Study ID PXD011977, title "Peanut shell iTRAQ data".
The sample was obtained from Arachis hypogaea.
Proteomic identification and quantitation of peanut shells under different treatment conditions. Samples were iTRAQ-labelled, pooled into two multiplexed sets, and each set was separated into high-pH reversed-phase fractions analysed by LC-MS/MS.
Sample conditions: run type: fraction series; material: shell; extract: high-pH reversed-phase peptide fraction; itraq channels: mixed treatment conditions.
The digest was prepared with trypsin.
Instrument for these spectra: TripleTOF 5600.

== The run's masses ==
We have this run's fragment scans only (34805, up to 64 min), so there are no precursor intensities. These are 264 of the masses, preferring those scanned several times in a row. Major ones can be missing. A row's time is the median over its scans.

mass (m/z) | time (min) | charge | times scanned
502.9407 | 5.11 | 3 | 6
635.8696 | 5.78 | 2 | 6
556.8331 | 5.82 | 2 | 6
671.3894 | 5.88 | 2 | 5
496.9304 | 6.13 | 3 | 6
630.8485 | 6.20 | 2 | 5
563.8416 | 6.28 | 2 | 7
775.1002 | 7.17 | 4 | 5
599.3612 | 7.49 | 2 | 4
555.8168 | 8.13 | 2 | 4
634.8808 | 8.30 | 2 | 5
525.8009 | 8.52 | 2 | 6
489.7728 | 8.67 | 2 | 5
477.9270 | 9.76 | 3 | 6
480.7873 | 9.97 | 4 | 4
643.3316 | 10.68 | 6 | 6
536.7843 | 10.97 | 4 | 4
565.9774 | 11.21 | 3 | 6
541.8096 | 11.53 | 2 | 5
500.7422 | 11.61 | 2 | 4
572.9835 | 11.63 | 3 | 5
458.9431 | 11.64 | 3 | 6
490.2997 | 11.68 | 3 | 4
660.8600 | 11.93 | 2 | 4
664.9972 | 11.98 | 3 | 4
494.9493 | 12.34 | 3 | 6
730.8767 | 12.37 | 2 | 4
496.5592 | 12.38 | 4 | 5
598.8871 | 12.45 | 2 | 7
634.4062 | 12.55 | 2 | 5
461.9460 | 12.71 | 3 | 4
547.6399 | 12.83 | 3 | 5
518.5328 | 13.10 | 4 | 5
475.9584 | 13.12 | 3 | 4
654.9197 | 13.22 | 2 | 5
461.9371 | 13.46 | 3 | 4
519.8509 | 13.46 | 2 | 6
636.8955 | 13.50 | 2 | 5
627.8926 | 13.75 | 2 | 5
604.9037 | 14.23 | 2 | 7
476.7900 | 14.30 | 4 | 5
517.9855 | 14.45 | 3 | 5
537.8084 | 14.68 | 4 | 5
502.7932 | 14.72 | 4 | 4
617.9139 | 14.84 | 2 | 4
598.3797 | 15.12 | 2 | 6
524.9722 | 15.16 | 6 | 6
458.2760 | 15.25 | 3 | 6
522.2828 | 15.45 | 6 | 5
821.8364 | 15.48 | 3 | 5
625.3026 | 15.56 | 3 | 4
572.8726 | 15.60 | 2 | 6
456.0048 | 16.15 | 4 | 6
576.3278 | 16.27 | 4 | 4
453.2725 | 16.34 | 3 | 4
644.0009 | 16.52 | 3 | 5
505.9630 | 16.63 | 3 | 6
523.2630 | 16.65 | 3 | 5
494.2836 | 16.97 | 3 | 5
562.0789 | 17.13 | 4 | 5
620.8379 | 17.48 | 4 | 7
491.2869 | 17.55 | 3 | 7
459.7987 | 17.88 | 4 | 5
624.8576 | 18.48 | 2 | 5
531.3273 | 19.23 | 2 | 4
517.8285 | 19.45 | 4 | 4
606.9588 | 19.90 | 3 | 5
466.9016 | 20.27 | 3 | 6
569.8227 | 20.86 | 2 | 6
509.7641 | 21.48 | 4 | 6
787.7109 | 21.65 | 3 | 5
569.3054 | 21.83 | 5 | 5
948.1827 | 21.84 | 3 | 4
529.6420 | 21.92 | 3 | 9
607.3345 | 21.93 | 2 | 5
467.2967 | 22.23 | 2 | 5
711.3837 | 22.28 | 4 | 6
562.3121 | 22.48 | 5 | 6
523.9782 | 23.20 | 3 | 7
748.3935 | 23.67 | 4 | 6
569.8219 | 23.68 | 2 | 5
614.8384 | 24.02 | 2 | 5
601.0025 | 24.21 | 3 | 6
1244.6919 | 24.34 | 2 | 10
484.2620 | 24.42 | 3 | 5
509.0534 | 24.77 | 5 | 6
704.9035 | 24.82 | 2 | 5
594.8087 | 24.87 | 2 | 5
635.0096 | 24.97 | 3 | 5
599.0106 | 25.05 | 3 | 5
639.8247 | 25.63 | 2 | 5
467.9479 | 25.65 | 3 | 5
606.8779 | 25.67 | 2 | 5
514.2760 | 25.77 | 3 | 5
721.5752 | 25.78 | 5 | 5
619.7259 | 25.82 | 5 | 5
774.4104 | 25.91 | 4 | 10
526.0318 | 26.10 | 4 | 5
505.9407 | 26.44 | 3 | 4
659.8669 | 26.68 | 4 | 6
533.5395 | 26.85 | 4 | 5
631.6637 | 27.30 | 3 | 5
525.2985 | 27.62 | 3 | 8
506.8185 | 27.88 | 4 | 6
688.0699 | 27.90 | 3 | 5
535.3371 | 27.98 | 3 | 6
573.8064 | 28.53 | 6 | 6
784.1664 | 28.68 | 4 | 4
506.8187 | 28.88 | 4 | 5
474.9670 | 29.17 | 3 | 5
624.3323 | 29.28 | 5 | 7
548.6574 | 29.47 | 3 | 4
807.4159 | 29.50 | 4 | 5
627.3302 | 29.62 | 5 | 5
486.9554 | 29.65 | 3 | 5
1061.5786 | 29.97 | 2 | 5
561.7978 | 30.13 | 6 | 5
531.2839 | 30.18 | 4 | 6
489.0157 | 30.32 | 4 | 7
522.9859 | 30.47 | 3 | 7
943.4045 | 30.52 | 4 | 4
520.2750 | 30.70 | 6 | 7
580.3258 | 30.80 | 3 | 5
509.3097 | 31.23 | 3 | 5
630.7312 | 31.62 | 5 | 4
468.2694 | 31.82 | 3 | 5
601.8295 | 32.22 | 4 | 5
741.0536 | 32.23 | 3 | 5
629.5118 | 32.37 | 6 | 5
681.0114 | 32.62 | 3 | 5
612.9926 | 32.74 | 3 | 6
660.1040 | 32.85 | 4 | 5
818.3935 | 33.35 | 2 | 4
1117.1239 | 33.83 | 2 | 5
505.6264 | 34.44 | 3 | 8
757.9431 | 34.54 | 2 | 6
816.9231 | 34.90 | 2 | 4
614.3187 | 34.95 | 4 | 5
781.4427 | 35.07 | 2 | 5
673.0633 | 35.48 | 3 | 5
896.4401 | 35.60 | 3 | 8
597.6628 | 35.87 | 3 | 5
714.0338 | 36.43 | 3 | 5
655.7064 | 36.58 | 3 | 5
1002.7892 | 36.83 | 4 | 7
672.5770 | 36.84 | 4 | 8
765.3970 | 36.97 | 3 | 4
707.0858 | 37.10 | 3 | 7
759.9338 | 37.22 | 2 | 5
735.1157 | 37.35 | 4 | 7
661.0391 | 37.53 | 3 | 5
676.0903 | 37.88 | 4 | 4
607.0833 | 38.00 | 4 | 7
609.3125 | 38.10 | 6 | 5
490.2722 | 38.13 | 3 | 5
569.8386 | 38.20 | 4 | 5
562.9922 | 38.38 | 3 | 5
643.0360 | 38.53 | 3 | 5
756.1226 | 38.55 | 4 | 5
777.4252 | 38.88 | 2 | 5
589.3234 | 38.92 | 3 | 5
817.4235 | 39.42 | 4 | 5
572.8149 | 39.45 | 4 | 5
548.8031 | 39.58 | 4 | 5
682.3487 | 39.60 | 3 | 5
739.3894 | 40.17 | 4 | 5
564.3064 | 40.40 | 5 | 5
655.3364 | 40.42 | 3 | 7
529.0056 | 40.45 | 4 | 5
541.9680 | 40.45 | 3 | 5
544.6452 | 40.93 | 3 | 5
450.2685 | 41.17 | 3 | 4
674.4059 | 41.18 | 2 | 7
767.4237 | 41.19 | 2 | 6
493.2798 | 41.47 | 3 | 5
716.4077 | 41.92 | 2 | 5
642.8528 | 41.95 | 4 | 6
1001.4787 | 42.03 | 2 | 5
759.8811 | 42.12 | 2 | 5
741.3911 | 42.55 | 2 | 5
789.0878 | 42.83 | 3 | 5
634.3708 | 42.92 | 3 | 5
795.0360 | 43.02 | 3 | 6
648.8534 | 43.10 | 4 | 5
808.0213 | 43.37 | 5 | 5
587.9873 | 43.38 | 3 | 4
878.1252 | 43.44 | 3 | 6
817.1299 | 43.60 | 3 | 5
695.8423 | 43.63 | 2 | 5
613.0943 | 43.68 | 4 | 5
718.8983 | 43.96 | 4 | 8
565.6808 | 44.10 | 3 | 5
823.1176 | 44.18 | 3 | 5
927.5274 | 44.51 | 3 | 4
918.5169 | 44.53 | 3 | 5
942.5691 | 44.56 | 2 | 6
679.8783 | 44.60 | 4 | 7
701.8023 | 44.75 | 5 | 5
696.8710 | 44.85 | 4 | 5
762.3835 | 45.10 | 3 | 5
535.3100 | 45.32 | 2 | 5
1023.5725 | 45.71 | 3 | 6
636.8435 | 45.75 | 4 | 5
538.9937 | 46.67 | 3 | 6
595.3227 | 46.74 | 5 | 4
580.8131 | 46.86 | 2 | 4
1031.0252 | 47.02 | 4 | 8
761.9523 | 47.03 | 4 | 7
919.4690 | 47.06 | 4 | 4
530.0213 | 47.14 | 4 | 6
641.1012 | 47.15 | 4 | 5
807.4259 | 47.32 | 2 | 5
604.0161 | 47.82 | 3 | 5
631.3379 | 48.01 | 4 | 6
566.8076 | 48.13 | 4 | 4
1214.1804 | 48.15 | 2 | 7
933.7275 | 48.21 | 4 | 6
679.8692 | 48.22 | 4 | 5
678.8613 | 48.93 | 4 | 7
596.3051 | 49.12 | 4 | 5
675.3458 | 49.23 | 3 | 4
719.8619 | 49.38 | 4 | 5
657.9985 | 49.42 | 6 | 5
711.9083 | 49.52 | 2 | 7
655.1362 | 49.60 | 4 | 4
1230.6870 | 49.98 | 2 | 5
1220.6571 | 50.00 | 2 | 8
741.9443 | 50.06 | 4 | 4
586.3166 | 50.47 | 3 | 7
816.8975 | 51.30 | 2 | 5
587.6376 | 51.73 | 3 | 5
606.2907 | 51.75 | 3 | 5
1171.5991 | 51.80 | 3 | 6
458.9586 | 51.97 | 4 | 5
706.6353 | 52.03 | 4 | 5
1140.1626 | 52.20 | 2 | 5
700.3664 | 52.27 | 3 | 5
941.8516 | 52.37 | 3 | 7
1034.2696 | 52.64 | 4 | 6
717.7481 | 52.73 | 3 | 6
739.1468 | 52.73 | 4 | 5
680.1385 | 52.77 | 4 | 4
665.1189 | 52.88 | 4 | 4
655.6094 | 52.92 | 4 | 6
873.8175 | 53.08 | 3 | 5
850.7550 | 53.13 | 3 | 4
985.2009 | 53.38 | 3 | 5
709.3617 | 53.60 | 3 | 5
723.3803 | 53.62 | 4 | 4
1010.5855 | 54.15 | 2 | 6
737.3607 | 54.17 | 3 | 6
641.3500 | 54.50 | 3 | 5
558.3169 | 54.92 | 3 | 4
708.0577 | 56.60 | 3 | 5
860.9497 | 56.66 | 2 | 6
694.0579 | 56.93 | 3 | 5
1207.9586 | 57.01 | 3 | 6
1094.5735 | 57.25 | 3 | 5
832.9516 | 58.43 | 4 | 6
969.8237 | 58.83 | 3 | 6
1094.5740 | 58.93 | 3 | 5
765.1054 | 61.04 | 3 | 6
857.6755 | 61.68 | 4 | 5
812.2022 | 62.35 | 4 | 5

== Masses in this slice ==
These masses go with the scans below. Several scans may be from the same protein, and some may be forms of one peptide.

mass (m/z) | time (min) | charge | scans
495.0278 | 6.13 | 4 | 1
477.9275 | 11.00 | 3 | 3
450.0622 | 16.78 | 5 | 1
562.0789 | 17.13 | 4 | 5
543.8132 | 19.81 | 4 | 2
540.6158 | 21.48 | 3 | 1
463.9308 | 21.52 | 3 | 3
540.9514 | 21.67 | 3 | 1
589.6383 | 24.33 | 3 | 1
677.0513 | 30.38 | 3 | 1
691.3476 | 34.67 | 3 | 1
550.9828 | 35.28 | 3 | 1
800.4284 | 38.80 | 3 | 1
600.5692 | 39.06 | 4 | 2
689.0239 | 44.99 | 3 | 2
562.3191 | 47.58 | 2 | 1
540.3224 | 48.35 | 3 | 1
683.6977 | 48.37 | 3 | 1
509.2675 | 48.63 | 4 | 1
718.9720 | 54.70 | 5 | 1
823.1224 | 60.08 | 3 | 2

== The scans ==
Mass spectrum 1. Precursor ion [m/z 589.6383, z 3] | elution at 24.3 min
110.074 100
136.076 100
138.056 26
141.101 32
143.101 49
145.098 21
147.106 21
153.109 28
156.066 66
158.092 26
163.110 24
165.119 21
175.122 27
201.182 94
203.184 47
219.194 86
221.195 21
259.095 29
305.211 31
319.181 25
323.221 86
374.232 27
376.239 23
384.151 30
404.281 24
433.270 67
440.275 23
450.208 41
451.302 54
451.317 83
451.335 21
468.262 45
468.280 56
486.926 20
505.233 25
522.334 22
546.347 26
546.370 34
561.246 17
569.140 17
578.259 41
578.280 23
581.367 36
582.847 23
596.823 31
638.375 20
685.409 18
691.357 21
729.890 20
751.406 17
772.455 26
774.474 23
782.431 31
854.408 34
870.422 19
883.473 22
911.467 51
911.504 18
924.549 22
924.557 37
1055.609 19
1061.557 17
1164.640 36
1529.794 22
Possible identities: {"[iTRAQ8plex]-YIGSGEYIQMSGR as its M+2 isotope": 0.99}
Protein: RNA helicase (Ahy_A03g013368, A0A445DVI1)
Peak identities: 136.08 -> imm Y | 468.28 -> b1 | 911.47 -> b6 | 450.21 -> y4 | 581.37 -> b2 | 854.41 -> y7 | 305.21 -> whole tag | 782.43 -> b5 | 175.12 -> y1 | 158.09 -> y1-NH3 | 440.28 -> a1 | 578.28 -> y5 | 691.36 -> y6 | 638.38 -> b3 | 561.25 -> y5-NH3

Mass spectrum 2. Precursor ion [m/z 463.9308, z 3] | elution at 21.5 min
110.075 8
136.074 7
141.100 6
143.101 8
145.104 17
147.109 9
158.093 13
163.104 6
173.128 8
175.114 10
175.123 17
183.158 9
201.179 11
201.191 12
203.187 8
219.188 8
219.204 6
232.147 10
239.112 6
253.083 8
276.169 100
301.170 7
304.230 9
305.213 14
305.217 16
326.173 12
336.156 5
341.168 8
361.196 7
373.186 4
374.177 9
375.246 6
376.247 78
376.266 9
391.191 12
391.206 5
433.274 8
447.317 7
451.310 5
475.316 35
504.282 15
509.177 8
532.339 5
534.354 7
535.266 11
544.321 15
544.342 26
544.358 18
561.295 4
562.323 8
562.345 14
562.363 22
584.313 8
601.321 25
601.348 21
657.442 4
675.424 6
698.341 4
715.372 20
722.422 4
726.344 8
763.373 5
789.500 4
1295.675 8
Possible identities: {"[iTRAQ8plex]-AVSINPLDTR": 0.99}
Protein: Enoyl reductase (ER) domain-containing protein (Ahy_B08g092495, A0A444Y3Z9)
Peak identities: 276.17 -> y2 | 376.25 -> b1 | 475.32 -> b2 | 544.34 -> b3-H2O | 601.32 -> y5 | 715.37 -> y6 | 504.28 -> y4 | 305.21 -> whole tag | 562.35 -> b3 | 158.09 -> y1-NH3 | 391.19 -> y3 | 584.31 -> y5-NH3 | 534.35 -> a3 | 301.17 -> y5²⁺ | 447.32 -> a2 | 675.42 -> b4 | 698.34 -> y6-NH3 | 373.19 -> y3-H2O

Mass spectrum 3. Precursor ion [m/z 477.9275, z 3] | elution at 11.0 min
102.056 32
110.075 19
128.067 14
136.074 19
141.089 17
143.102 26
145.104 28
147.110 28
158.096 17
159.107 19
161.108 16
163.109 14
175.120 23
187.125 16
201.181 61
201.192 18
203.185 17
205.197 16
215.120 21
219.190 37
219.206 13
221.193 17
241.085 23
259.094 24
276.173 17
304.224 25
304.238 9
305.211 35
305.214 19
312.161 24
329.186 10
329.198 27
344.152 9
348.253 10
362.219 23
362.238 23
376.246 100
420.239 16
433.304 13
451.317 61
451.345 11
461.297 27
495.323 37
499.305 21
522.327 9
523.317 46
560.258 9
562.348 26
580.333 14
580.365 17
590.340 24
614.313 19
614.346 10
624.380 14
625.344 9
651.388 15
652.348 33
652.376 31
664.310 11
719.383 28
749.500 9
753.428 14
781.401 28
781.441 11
Possible identities: {"[iTRAQ8plex]-AFEEAEK[iTRAQ8plex]": 0.85}
Protein: Cell division cycle protein 48 (Ahy_A08g039356, A0A445BWH0)
Peak identities: 376.25 -> b1 | 451.32 -> y1 | 523.32 -> b2 | 495.32 -> a2 | 305.21 -> whole tag | 652.35 -> b3 | 102.06 -> imm E | 781.40 -> b4 | 562.35 -> y2-H2O | 580.37 -> y2 | 651.39 -> y3 | 433.30 -> y1-H2O | 348.25 -> a1

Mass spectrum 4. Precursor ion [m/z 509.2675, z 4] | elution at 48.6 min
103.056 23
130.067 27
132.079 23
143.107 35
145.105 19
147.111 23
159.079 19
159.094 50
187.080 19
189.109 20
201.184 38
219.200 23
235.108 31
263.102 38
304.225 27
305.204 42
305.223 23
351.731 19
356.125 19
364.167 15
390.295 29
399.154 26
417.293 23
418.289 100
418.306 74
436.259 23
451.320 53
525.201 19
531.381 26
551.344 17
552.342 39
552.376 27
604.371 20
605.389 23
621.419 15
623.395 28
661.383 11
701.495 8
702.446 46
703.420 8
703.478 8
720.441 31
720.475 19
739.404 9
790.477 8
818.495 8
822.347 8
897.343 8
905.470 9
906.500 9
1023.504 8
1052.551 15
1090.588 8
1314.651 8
Possible identities: {"[iTRAQ8plex]-LWGEN[Deamidated]FFDPATK[iTRAQ8plex]": 0.95}
Protein: Tr-type G domain-containing protein (Ahy_B08g091358, A0A444Y212)
Peak identities: 418.29 -> b1 | 451.32 -> y1 | 159.09 -> imm W | 702.45 -> y4-H2O | 390.30 -> a1 | 623.40 -> y3 | 552.38 -> y2 | 605.39 -> y3-H2O | 604.37 -> b2 | 525.20 -> int(N[Deamidated]FFD) | 351.73 -> y4-H2O²⁺ | 1052.55 -> b6 | 905.47 -> b5 | 703.42 -> y4-NH3 | 1314.65 -> b8

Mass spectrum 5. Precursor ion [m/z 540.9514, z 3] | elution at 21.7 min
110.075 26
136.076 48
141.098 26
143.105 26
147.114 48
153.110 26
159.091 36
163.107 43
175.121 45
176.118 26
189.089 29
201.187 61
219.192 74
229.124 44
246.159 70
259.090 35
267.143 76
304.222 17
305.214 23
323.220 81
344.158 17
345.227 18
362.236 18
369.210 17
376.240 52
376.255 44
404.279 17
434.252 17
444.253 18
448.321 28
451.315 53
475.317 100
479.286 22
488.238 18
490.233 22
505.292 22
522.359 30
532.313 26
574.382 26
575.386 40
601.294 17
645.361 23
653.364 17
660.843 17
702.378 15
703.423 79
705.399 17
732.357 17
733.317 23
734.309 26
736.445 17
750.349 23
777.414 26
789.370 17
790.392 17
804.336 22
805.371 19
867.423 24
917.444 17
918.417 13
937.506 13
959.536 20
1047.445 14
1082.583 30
Possible identities: {"[iTRAQ8plex]-AVVELANEEDAR as its M+1 isotope": 0.95}
Protein: Ubiquitin-like domain-containing protein (Ahy_A03g011105, A0A445DPL4)
Peak identities: 475.32 -> b2 | 703.42 -> b4 | 246.16 -> y2 | 175.12 -> y1 | 376.26 -> b1 | 575.39 -> b3 isotope | 574.38 -> b3 | 305.21 -> whole tag | 733.32 -> y6 | 490.23 -> y4 | 804.34 -> y7 | 344.16 -> y3-NH3 | 917.44 -> y8

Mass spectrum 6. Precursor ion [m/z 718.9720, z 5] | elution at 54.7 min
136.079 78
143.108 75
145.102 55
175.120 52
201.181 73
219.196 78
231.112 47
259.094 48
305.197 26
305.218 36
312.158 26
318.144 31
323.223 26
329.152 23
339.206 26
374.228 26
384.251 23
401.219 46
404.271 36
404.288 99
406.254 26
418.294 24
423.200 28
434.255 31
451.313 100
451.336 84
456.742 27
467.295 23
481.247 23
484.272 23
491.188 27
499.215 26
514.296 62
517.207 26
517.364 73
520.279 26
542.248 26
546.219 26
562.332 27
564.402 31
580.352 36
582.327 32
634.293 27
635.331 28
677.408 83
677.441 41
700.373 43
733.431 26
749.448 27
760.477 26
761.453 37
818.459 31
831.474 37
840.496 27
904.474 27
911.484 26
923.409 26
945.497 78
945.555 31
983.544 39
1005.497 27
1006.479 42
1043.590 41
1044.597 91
Possible identities: {"[iTRAQ8plex]-VIENANVIMATYEDPLLGDC[Carbamidomethyl]QVYPEK[iTRAQ8plex] as its M+1 isotope": 0.85}
Protein: Tr-type G domain-containing protein (Ahy_B08g091358, A0A444Y212)
Peak identities: 451.31 -> y1 | 404.29 -> b1 | 1044.60 -> b7 | 677.41 -> y3 | 517.36 -> b2 | 831.47 -> b5 | 580.35 -> y2 | 339.21 -> y3²⁺

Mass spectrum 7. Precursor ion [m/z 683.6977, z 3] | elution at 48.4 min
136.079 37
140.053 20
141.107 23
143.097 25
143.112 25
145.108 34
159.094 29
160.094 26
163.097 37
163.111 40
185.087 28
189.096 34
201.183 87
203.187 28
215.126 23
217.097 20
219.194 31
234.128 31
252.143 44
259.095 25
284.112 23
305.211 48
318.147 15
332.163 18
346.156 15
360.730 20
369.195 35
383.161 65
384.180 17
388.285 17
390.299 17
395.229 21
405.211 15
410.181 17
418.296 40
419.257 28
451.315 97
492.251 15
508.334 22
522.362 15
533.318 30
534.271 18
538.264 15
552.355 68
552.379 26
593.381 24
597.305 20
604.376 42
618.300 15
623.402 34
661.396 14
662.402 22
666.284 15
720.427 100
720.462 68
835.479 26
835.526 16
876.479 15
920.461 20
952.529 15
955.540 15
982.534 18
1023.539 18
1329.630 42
Possible identities: unidentified

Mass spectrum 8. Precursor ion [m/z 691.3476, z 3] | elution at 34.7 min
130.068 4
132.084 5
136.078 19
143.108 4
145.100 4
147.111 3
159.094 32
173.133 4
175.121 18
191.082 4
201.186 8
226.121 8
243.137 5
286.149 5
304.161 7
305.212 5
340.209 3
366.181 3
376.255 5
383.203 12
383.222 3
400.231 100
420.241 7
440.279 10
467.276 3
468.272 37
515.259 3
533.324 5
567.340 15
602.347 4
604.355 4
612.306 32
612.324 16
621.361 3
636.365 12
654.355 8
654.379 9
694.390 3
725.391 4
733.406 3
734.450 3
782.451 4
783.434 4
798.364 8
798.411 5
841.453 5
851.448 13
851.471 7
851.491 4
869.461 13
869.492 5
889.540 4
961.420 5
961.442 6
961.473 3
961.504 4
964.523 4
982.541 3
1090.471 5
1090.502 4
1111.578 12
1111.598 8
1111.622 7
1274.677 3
Possible identities: {"[iTRAQ8plex]-YVSAGSIEYWPDPQR": 0.99}
Protein: EF-hand domain-containing protein (Ahy_B02g058325, A0A445AEC3)
Peak identities: 400.23 -> y3 | 468.27 -> b1 | 159.09 -> imm W | 612.31 -> y5 | 136.08 -> imm Y | 175.12 -> y1 | 567.34 -> b2 | 851.45 -> b6-H2O | 869.46 -> b6 | 636.37 -> b3-H2O | 383.20 -> y3-NH3 | 440.28 -> a1 | 654.38 -> b3 | 1111.60 -> b8 | 961.44 -> y7 | 286.15 -> y2-NH3 | 305.21 -> whole tag | 1090.50 -> y8 | 964.52 -> b7-H2O | 515.26 -> y4 | 1274.68 -> b9 | 982.54 -> b7

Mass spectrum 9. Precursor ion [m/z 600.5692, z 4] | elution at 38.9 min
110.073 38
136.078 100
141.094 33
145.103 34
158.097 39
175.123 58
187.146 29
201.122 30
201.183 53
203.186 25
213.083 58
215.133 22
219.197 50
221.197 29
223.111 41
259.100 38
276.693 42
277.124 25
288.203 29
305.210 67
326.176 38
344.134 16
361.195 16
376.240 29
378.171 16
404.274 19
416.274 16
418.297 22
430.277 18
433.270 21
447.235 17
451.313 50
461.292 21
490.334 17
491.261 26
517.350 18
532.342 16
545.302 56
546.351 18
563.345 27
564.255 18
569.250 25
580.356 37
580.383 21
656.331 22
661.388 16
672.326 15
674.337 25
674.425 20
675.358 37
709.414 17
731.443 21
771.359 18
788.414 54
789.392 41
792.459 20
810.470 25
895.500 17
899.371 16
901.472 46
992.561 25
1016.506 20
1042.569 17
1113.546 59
Possible identities: {"K[iTRAQ8plex]FETLSYLPDLNEEQLR": 0.75, "[iTRAQ8plex]-KFETLSYLPDLNEEQLR": 0.20}
Protein: Ribulose bisphosphate carboxylase small subunit, chloroplastic (RBCS, A0A444X9E1)
Peak identities for the leading candidate: 136.08 -> imm Y | 305.21 -> whole tag | 1113.55 -> y9 | 545.30 -> y4 | 901.47 -> y7 | 288.20 -> y2 | 563.35 -> b2-NH3 | 674.34 -> y5 | 992.56 -> b6-H2O | 810.47 -> b4 | 656.33 -> y5-H2O | 580.38 -> b2 | 792.46 -> b4-H2O | 1016.51 -> y8 | 771.36 -> y6-NH3 | 709.41 -> b3

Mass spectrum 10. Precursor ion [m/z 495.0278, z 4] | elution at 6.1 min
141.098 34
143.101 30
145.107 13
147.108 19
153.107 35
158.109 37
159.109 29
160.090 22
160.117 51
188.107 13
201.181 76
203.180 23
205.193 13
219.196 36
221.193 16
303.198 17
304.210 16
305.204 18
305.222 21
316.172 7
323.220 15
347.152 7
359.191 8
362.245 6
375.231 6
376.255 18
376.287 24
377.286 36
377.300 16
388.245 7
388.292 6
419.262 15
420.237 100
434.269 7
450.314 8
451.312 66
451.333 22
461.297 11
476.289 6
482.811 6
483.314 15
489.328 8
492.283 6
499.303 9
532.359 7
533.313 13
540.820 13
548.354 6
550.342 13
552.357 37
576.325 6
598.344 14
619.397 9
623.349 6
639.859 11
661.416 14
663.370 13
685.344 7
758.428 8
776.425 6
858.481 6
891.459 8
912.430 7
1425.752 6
Possible identities: {"[iTRAQ8plex]-DLK[iTRAQ8plex]DDTETK[iTRAQ8plex]": 0.90}
Protein: NAD-dependent epimerase/dehydratase domain-containing protein (Ahy_A07g032501, A0A445C727)
Peak identities: 420.24 -> b1 | 451.31 -> y1 | 552.36 -> y2 | 483.31 -> b3²⁺ | 598.34 -> b5²⁺ | 540.82 -> b4²⁺ | 533.31 -> b2 | 639.86 -> b6-H2O²⁺ | 1425.75 -> b7

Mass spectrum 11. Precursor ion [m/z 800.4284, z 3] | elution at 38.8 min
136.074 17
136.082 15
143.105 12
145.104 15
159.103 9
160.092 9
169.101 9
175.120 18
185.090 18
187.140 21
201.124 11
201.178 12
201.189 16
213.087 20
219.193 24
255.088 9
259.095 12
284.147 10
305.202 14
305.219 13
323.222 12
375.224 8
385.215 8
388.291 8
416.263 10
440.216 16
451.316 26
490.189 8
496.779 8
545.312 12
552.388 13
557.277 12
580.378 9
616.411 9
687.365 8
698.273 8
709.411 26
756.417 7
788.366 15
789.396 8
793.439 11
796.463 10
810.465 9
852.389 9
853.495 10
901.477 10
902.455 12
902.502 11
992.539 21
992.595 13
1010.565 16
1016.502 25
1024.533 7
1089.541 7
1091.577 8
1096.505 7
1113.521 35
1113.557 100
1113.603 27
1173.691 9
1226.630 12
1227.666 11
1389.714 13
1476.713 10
Possible identities: {"K[iTRAQ8plex]FETLSYLPDLNEEQLR": 0.60, "[iTRAQ8plex]-KFETLSYLPDLNEEQLR": 0.35}
Protein: Ribulose bisphosphate carboxylase small subunit, chloroplastic (RBCS, A0A444X9E1)
Peak identities for the leading candidate: 1113.56 -> y9 | 709.41 -> b3 | 1016.50 -> y8 | 175.12 -> y1 | 136.07 -> imm Y | 1010.57 -> b6 | 440.22 -> int(PDLN) | 552.39 -> a2 | 1389.71 -> y11 | 545.31 -> y4 | 557.28 -> y9²⁺ | 1226.63 -> y10 | 793.44 -> b4-NH3 | 416.26 -> y3 | 901.48 -> y7 | 1476.71 -> y12 | 810.47 -> b4 | 580.38 -> b2

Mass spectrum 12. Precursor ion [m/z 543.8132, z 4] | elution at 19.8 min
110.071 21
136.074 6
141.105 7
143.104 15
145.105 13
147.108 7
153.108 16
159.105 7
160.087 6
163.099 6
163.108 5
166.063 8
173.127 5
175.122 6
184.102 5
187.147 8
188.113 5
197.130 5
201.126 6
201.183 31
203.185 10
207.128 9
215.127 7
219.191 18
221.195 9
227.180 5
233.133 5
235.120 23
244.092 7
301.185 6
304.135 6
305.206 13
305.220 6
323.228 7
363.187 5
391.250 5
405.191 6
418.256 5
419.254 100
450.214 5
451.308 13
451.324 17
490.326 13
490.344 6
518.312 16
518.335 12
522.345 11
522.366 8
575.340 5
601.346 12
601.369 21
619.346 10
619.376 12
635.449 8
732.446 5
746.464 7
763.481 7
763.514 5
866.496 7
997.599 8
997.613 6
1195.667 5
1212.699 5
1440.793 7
Possible identities: {"[iTRAQ8plex]-NVTILDQSPHQLAK[iTRAQ8plex]": 0.99}
Protein: EF-hand domain-containing protein (Ahy_B02g058325, A0A445AEC3)
Peak identities: 419.25 -> b1 | 110.07 -> imm H | 601.37 -> b3-H2O | 451.32 -> y1 | 490.33 -> a2 | 619.38 -> b3 | 522.35 -> y2 | 635.45 -> y3 | 746.46 -> y4-NH3 | 1440.79 -> y10 | 997.61 -> y6 | 1195.67 -> y8-NH3 | 1212.70 -> y8 | 732.45 -> b4

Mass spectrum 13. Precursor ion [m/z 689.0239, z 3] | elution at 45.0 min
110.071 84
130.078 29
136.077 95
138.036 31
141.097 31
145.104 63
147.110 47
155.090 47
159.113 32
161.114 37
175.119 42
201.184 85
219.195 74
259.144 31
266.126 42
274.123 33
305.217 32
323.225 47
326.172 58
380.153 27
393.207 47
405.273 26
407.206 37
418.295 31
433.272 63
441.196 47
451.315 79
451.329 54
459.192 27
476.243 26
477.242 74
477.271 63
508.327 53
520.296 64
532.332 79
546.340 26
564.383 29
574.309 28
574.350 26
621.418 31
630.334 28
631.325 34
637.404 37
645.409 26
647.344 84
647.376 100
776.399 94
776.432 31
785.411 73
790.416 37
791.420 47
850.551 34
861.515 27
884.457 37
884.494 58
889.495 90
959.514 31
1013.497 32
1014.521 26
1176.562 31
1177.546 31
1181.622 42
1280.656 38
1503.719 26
Possible identities: {"[iTRAQ8plex]-LNDELYEVHQIMTR": 0.99}
Protein: 25.3 kDa vesicle transport protein (Ahy_B10g105193, A0A444X7K5)
Peak identities: 647.38 -> b3 | 136.08 -> imm Y | 776.40 -> b4 | 889.50 -> b5 | 110.07 -> imm H | 532.33 -> b2 | 785.41 -> y6 | 520.30 -> y4 | 884.49 -> y7 | 393.21 -> y6²⁺ | 175.12 -> y1 | 1181.62 -> b7 | 1280.66 -> b8 | 407.21 -> y3 | 631.33 -> y5-NH3 | 259.14 -> y2-NH3 | 418.30 -> b1 | 1176.56 -> y9 | 630.33 -> b3-NH3

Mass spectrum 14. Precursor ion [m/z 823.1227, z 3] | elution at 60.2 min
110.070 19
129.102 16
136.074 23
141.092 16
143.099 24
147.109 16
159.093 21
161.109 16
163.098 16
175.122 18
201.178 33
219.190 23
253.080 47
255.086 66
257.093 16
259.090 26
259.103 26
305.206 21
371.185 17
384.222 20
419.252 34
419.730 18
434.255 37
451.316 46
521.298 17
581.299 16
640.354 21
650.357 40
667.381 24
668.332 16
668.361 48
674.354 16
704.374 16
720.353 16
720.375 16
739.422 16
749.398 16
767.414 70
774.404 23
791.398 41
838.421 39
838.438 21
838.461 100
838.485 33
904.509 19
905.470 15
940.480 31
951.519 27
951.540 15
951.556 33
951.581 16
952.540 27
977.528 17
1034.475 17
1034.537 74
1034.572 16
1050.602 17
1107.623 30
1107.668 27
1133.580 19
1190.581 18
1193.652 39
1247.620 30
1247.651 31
Possible identities: {"[iTRAQ8plex]-EFSVAIVGIGGVGSVAAEMLTR": 0.99}
Protein: Ubiquitin-like modifier-activating enzyme 5 (Ahy_B09g094609, A0A444XBY6)
Peak identities: 838.46 -> b5 | 1034.54 -> y10 | 767.41 -> b4 | 668.36 -> b3 | 791.40 -> y7 | 650.36 -> b3-H2O | 434.26 -> b1 | 1247.65 -> y13 | 1107.62 -> b8 | 640.35 -> a3 | 1133.58 -> y11 | 175.12 -> y1 | 977.53 -> y9 | 1050.60 -> b7 | 720.38 -> y6 | 951.54 -> b6

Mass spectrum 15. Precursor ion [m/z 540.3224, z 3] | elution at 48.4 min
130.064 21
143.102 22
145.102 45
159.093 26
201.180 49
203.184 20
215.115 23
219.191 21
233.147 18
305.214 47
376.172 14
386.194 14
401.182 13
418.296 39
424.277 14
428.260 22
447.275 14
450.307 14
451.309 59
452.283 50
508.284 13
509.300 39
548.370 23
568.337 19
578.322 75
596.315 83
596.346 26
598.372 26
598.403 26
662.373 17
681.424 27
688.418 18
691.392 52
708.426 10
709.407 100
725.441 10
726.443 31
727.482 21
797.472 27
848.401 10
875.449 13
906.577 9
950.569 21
Possible identities: {"[iTRAQ8plex]-FGSIIAGAFK[iTRAQ8plex]": 0.99}
Protein: Protoporphyrinogen oxidase (Ahy_A06g029791, A0A445CUA1)
Peak identities: 709.41 -> b4 | 578.32 -> b3-H2O | 452.28 -> b1 | 305.21 -> whole tag | 509.30 -> b2 | 726.44 -> y4 | 681.42 -> a4 | 797.47 -> y5 | 596.35 -> b3 | 950.57 -> b7 | 568.34 -> a3 | 447.28 -> y6-NH3²⁺

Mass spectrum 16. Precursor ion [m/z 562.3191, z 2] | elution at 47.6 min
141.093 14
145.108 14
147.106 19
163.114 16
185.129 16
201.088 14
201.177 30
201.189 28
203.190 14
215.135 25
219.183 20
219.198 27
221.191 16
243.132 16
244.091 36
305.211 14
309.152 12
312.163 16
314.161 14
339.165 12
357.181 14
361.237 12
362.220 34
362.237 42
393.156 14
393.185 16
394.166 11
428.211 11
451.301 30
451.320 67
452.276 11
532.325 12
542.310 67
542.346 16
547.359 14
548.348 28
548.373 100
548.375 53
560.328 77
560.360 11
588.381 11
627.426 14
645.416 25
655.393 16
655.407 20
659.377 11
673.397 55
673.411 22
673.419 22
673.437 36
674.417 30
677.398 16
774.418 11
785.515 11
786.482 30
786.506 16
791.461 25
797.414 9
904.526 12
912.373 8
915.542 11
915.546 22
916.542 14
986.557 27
Possible identities: no peptide assigned

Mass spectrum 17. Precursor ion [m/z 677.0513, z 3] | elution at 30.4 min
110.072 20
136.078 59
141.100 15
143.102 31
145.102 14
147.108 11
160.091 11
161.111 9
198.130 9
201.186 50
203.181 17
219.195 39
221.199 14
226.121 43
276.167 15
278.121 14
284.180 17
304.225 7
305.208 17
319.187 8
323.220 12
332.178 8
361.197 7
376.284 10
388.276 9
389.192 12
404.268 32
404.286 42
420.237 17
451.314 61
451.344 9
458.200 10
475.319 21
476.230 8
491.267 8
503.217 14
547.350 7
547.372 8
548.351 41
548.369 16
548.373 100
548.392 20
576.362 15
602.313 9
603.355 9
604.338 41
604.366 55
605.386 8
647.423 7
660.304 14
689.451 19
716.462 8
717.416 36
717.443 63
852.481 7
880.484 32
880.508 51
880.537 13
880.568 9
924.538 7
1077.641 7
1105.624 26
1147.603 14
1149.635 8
Possible identities: {"[iTRAQ8plex]-VAELYPQYNVPK[iTRAQ8plex]": 0.99}
Protein: NAD-dependent epimerase/dehydratase domain-containing protein (Ahy_A07g032501, A0A445C727)
Peak identities: 717.44 -> b4 | 451.31 -> y1 | 136.08 -> imm Y | 604.37 -> b3 | 880.51 -> b5 | 404.29 -> b1 | 1105.62 -> b7 | 475.32 -> b2 | 689.45 -> a4 | 548.37 -> y2 | 576.36 -> a3 | 376.28 -> a1 | 1149.64 -> y7 | 924.54 -> y5

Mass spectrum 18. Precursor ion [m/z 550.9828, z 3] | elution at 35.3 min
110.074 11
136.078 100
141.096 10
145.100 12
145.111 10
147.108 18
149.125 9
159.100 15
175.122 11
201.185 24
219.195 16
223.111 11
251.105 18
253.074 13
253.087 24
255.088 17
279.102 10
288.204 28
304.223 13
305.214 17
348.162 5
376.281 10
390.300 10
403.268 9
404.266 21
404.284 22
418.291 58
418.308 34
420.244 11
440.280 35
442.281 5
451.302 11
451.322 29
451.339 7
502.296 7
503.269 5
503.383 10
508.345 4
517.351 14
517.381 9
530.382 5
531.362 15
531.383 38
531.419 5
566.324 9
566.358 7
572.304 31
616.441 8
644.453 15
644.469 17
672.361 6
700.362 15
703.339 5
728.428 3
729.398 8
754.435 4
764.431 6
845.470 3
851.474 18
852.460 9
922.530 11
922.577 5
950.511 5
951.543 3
Possible identities: {"[iTRAQ8plex]-LLLYDYDK[iTRAQ8plex]": 0.90}
Protein: Ubiquitin-like modifier-activating enzyme 5 (Ahy_B09g094609, A0A444XBY6)
Peak identities: 136.08 -> imm Y | 418.29 -> b1 | 531.38 -> b2 | 451.32 -> y1 | 305.21 -> whole tag | 644.47 -> b3 | 390.30 -> a1 | 503.38 -> a2 | 729.40 -> y3

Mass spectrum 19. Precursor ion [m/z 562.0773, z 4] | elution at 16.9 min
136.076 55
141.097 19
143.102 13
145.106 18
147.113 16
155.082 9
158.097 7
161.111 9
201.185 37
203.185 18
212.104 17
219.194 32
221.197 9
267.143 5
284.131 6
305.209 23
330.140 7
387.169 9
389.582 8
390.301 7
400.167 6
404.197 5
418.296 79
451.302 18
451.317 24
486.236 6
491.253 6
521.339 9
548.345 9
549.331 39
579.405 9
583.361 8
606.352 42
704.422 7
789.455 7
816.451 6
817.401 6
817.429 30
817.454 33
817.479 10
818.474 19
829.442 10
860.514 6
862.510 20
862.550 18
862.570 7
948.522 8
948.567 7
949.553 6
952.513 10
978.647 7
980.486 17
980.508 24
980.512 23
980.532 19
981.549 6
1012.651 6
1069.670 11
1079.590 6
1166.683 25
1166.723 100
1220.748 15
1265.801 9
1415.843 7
Possible identities: {"[iTRAQ8plex]-IMGPNYVPGEK[iTRAQ8plex]K[iTRAQ8plex]": 0.99}
Protein: Tr-type G domain-containing protein (Ahy_B08g091358, A0A444Y212)
Peak identities: 1166.72 -> y5 | 418.30 -> b1 | 136.08 -> imm Y | 606.35 -> b3 | 549.33 -> b2 | 817.45 -> b5 | 451.32 -> y1 | 305.21 -> whole tag | 980.51 -> b6 | 1069.67 -> y4 | 952.51 -> a6 | 155.08 -> int(GP) | 1265.80 -> y6 | 521.34 -> a2 | 389.58 -> y5³⁺ | 390.30 -> a1 | 789.46 -> a5 | 1012.65 -> y3 | 1079.59 -> b7

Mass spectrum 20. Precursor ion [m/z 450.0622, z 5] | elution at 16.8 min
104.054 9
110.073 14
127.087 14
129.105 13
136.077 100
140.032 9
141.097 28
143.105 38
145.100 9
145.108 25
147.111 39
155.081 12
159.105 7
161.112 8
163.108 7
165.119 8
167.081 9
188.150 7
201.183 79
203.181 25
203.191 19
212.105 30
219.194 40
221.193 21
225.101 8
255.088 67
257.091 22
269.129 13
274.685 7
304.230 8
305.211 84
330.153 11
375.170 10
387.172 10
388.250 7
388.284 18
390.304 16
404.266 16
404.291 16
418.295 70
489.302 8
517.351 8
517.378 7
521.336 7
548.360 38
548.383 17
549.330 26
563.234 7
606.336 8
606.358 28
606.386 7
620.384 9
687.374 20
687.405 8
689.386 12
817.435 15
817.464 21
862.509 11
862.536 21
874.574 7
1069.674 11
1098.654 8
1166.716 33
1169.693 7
Possible identities: {"[iTRAQ8plex]-IMGPNYVPGEK[iTRAQ8plex]K[iTRAQ8plex] as its M+1 isotope": 0.85, "[iTRAQ8plex]-IMGPN[Deamidated]YVPGEK[iTRAQ8plex]K[iTRAQ8plex]": 0.15}
Protein: Tr-type G domain-containing protein (Ahy_B08g091358, A0A444Y212)
Peak identities for the leading candidate: 136.08 -> imm Y | 305.21 -> whole tag | 418.30 -> b1 | 1166.72 -> y5 | 606.36 -> b3 | 549.33 -> b2 | 817.46 -> b5 | 390.30 -> a1 | 1069.67 -> y4 | 104.05 -> imm M | 521.34 -> a2

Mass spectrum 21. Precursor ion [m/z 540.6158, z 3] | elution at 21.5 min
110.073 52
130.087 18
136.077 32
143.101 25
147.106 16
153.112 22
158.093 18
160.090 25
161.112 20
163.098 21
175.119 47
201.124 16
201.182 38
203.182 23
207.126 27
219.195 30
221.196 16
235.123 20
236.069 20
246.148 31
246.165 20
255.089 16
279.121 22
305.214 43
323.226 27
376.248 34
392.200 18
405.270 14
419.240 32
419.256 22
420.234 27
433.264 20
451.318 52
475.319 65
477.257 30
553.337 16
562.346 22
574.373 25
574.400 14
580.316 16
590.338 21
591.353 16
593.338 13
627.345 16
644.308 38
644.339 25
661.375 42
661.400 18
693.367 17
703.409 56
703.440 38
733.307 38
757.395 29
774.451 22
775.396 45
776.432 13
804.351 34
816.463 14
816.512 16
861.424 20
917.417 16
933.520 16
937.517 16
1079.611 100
Possible identities: {"[iTRAQ8plex]-AVVELANEEDAR": 0.99}
Protein: Ubiquitin-like domain-containing protein (Ahy_A03g011105, A0A445DPL4)
Peak identities: 475.32 -> b2 | 175.12 -> y1 | 305.21 -> whole tag | 703.44 -> b4 | 733.31 -> y6 | 376.25 -> b1 | 804.35 -> y7 | 158.09 -> y1-NH3 | 816.51 -> b5 | 917.42 -> y8

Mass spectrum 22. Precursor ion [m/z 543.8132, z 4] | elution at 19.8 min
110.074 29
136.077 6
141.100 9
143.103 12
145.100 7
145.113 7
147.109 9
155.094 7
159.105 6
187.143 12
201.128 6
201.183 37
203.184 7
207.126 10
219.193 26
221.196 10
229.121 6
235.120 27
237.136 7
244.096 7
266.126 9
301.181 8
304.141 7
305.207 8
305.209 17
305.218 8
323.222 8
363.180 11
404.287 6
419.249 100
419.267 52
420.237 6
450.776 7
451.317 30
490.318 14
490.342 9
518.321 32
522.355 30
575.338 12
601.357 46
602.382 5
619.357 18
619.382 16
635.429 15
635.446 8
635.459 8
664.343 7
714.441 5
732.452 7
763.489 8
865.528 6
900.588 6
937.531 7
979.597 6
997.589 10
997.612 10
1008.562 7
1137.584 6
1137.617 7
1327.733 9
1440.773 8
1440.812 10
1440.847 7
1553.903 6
Same precursor as scan 12 and at about the same time. The peaks in common include scan 12's b1, b3, b4, y1, y2, y3, y6 and y10.
Possible identities: {"[iTRAQ8plex]-NVTILDQSPHQLAK[iTRAQ8plex]": 0.99}
Protein: EF-hand domain-containing protein (Ahy_B02g058325, A0A445AEC3)
Peak identities: 419.25 -> b1 | 601.36 -> b3-H2O | 518.32 -> b2 | 451.32 -> y1 | 522.36 -> y2 | 619.38 -> b3 | 363.18 -> int(PHQ) | 1440.81 -> y10 | 997.61 -> y6 | 1327.73 -> y9 | 763.49 -> y4 | 635.45 -> y3 | 450.78 -> y5²⁺ | 732.45 -> b4 | 1553.90 -> y11 | 714.44 -> b4-H2O

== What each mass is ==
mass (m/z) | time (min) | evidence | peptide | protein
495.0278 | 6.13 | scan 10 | [iTRAQ8plex]-DLK[iTRAQ8plex]DDTETK[iTRAQ8plex] | NAD-dependent epimerase/dehydratase domain-containing protein (A0A445C727)
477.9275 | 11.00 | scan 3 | [iTRAQ8plex]-AFEEAEK[iTRAQ8plex] | Cell division cycle protein 48 (A0A445BWH0)
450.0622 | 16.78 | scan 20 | [iTRAQ8plex]-IMGPNYVPGEK[iTRAQ8plex]K[iTRAQ8plex] as its M+1 isotope | Tr-type G domain-containing protein (A0A444Y212)
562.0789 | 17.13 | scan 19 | [iTRAQ8plex]-IMGPNYVPGEK[iTRAQ8plex]K[iTRAQ8plex] | Tr-type G domain-containing protein (A0A444Y212)
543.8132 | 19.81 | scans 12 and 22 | [iTRAQ8plex]-NVTILDQSPHQLAK[iTRAQ8plex] | EF-hand domain-containing protein (A0A445AEC3)
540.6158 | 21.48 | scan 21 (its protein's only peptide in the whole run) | [iTRAQ8plex]-AVVELANEEDAR | Ubiquitin-like domain-containing protein (A0A445DPL4) (rests on one peptide)
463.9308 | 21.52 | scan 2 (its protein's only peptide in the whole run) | [iTRAQ8plex]-AVSINPLDTR | Enoyl reductase (ER) domain-containing protein (A0A444Y3Z9) (rests on one peptide)
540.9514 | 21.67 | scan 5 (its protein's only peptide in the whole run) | [iTRAQ8plex]-AVVELANEEDAR as its M+1 isotope | Ubiquitin-like domain-containing protein (A0A445DPL4) (rests on one peptide)
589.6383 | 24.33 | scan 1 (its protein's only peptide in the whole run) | [iTRAQ8plex]-YIGSGEYIQMSGR as its M+2 isotope | RNA helicase (A0A445DVI1) (rests on one peptide)
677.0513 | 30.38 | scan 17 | [iTRAQ8plex]-VAELYPQYNVPK[iTRAQ8plex] | NAD-dependent epimerase/dehydratase domain-containing protein (A0A445C727)
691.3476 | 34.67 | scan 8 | [iTRAQ8plex]-YVSAGSIEYWPDPQR | EF-hand domain-containing protein (A0A445AEC3)
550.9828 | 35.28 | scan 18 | [iTRAQ8plex]-LLLYDYDK[iTRAQ8plex] | Ubiquitin-like modifier-activating enzyme 5 (A0A444XBY6)
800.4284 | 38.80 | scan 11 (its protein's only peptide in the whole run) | K[iTRAQ8plex]FETLSYLPDLNEEQLR (site uncertain) | RBCS (rests on one peptide)
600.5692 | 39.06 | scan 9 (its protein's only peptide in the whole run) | K[iTRAQ8plex]FETLSYLPDLNEEQLR (site uncertain) | RBCS (rests on one peptide)
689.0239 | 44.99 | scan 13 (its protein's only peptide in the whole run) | [iTRAQ8plex]-LNDELYEVHQIMTR | 25.3 kDa vesicle transport protein (A0A444X7K5) (rests on one peptide)
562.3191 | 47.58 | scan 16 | unassigned | -
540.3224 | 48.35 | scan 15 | [iTRAQ8plex]-FGSIIAGAFK[iTRAQ8plex] | Protoporphyrinogen oxidase (A0A445CUA1)
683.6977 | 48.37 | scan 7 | unassigned | -
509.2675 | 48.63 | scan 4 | [iTRAQ8plex]-LWGEN[Deamidated]FFDPATK[iTRAQ8plex] | Tr-type G domain-containing protein (A0A444Y212)
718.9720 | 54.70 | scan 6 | [iTRAQ8plex]-VIENANVIMATYEDPLLGDC[Carbamidomethyl]QVYPEK[iTRAQ8plex] as its M+1 isotope | Tr-type G domain-containing protein (A0A444Y212)
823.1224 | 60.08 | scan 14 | [iTRAQ8plex]-EFSVAIVGIGGVGSVAAEMLTR | Ubiquitin-like modifier-activating enzyme 5 (A0A444XBY6)

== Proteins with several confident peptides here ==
- Scans 4, 6, 19 and 20: 3 peptides of Tr-type G domain-containing protein (Ahy_B08g091358, A0A444Y212). These scans cover residues 310-335, 373-384 and 540-551 of its 972 residues.
- Scans 8, 12 and 22: 2 peptides of EF-hand domain-containing protein (Ahy_B02g058325, A0A445AEC3). These scans cover residues 353-366 and 396-410 of its 586 residues.
- Scans 10 and 17: 2 peptides of NAD-dependent epimerase/dehydratase domain-containing protein (Ahy_A07g032501, A0A445C727). These scans cover residues 37-45 and 247-258 of its 305 residues.
- Scans 14 and 18: 2 peptides of Ubiquitin-like modifier-activating enzyme 5 (Ahy_B09g094609, A0A444XBY6). These scans cover residues 85-106 and 112-119 of its 427 residues.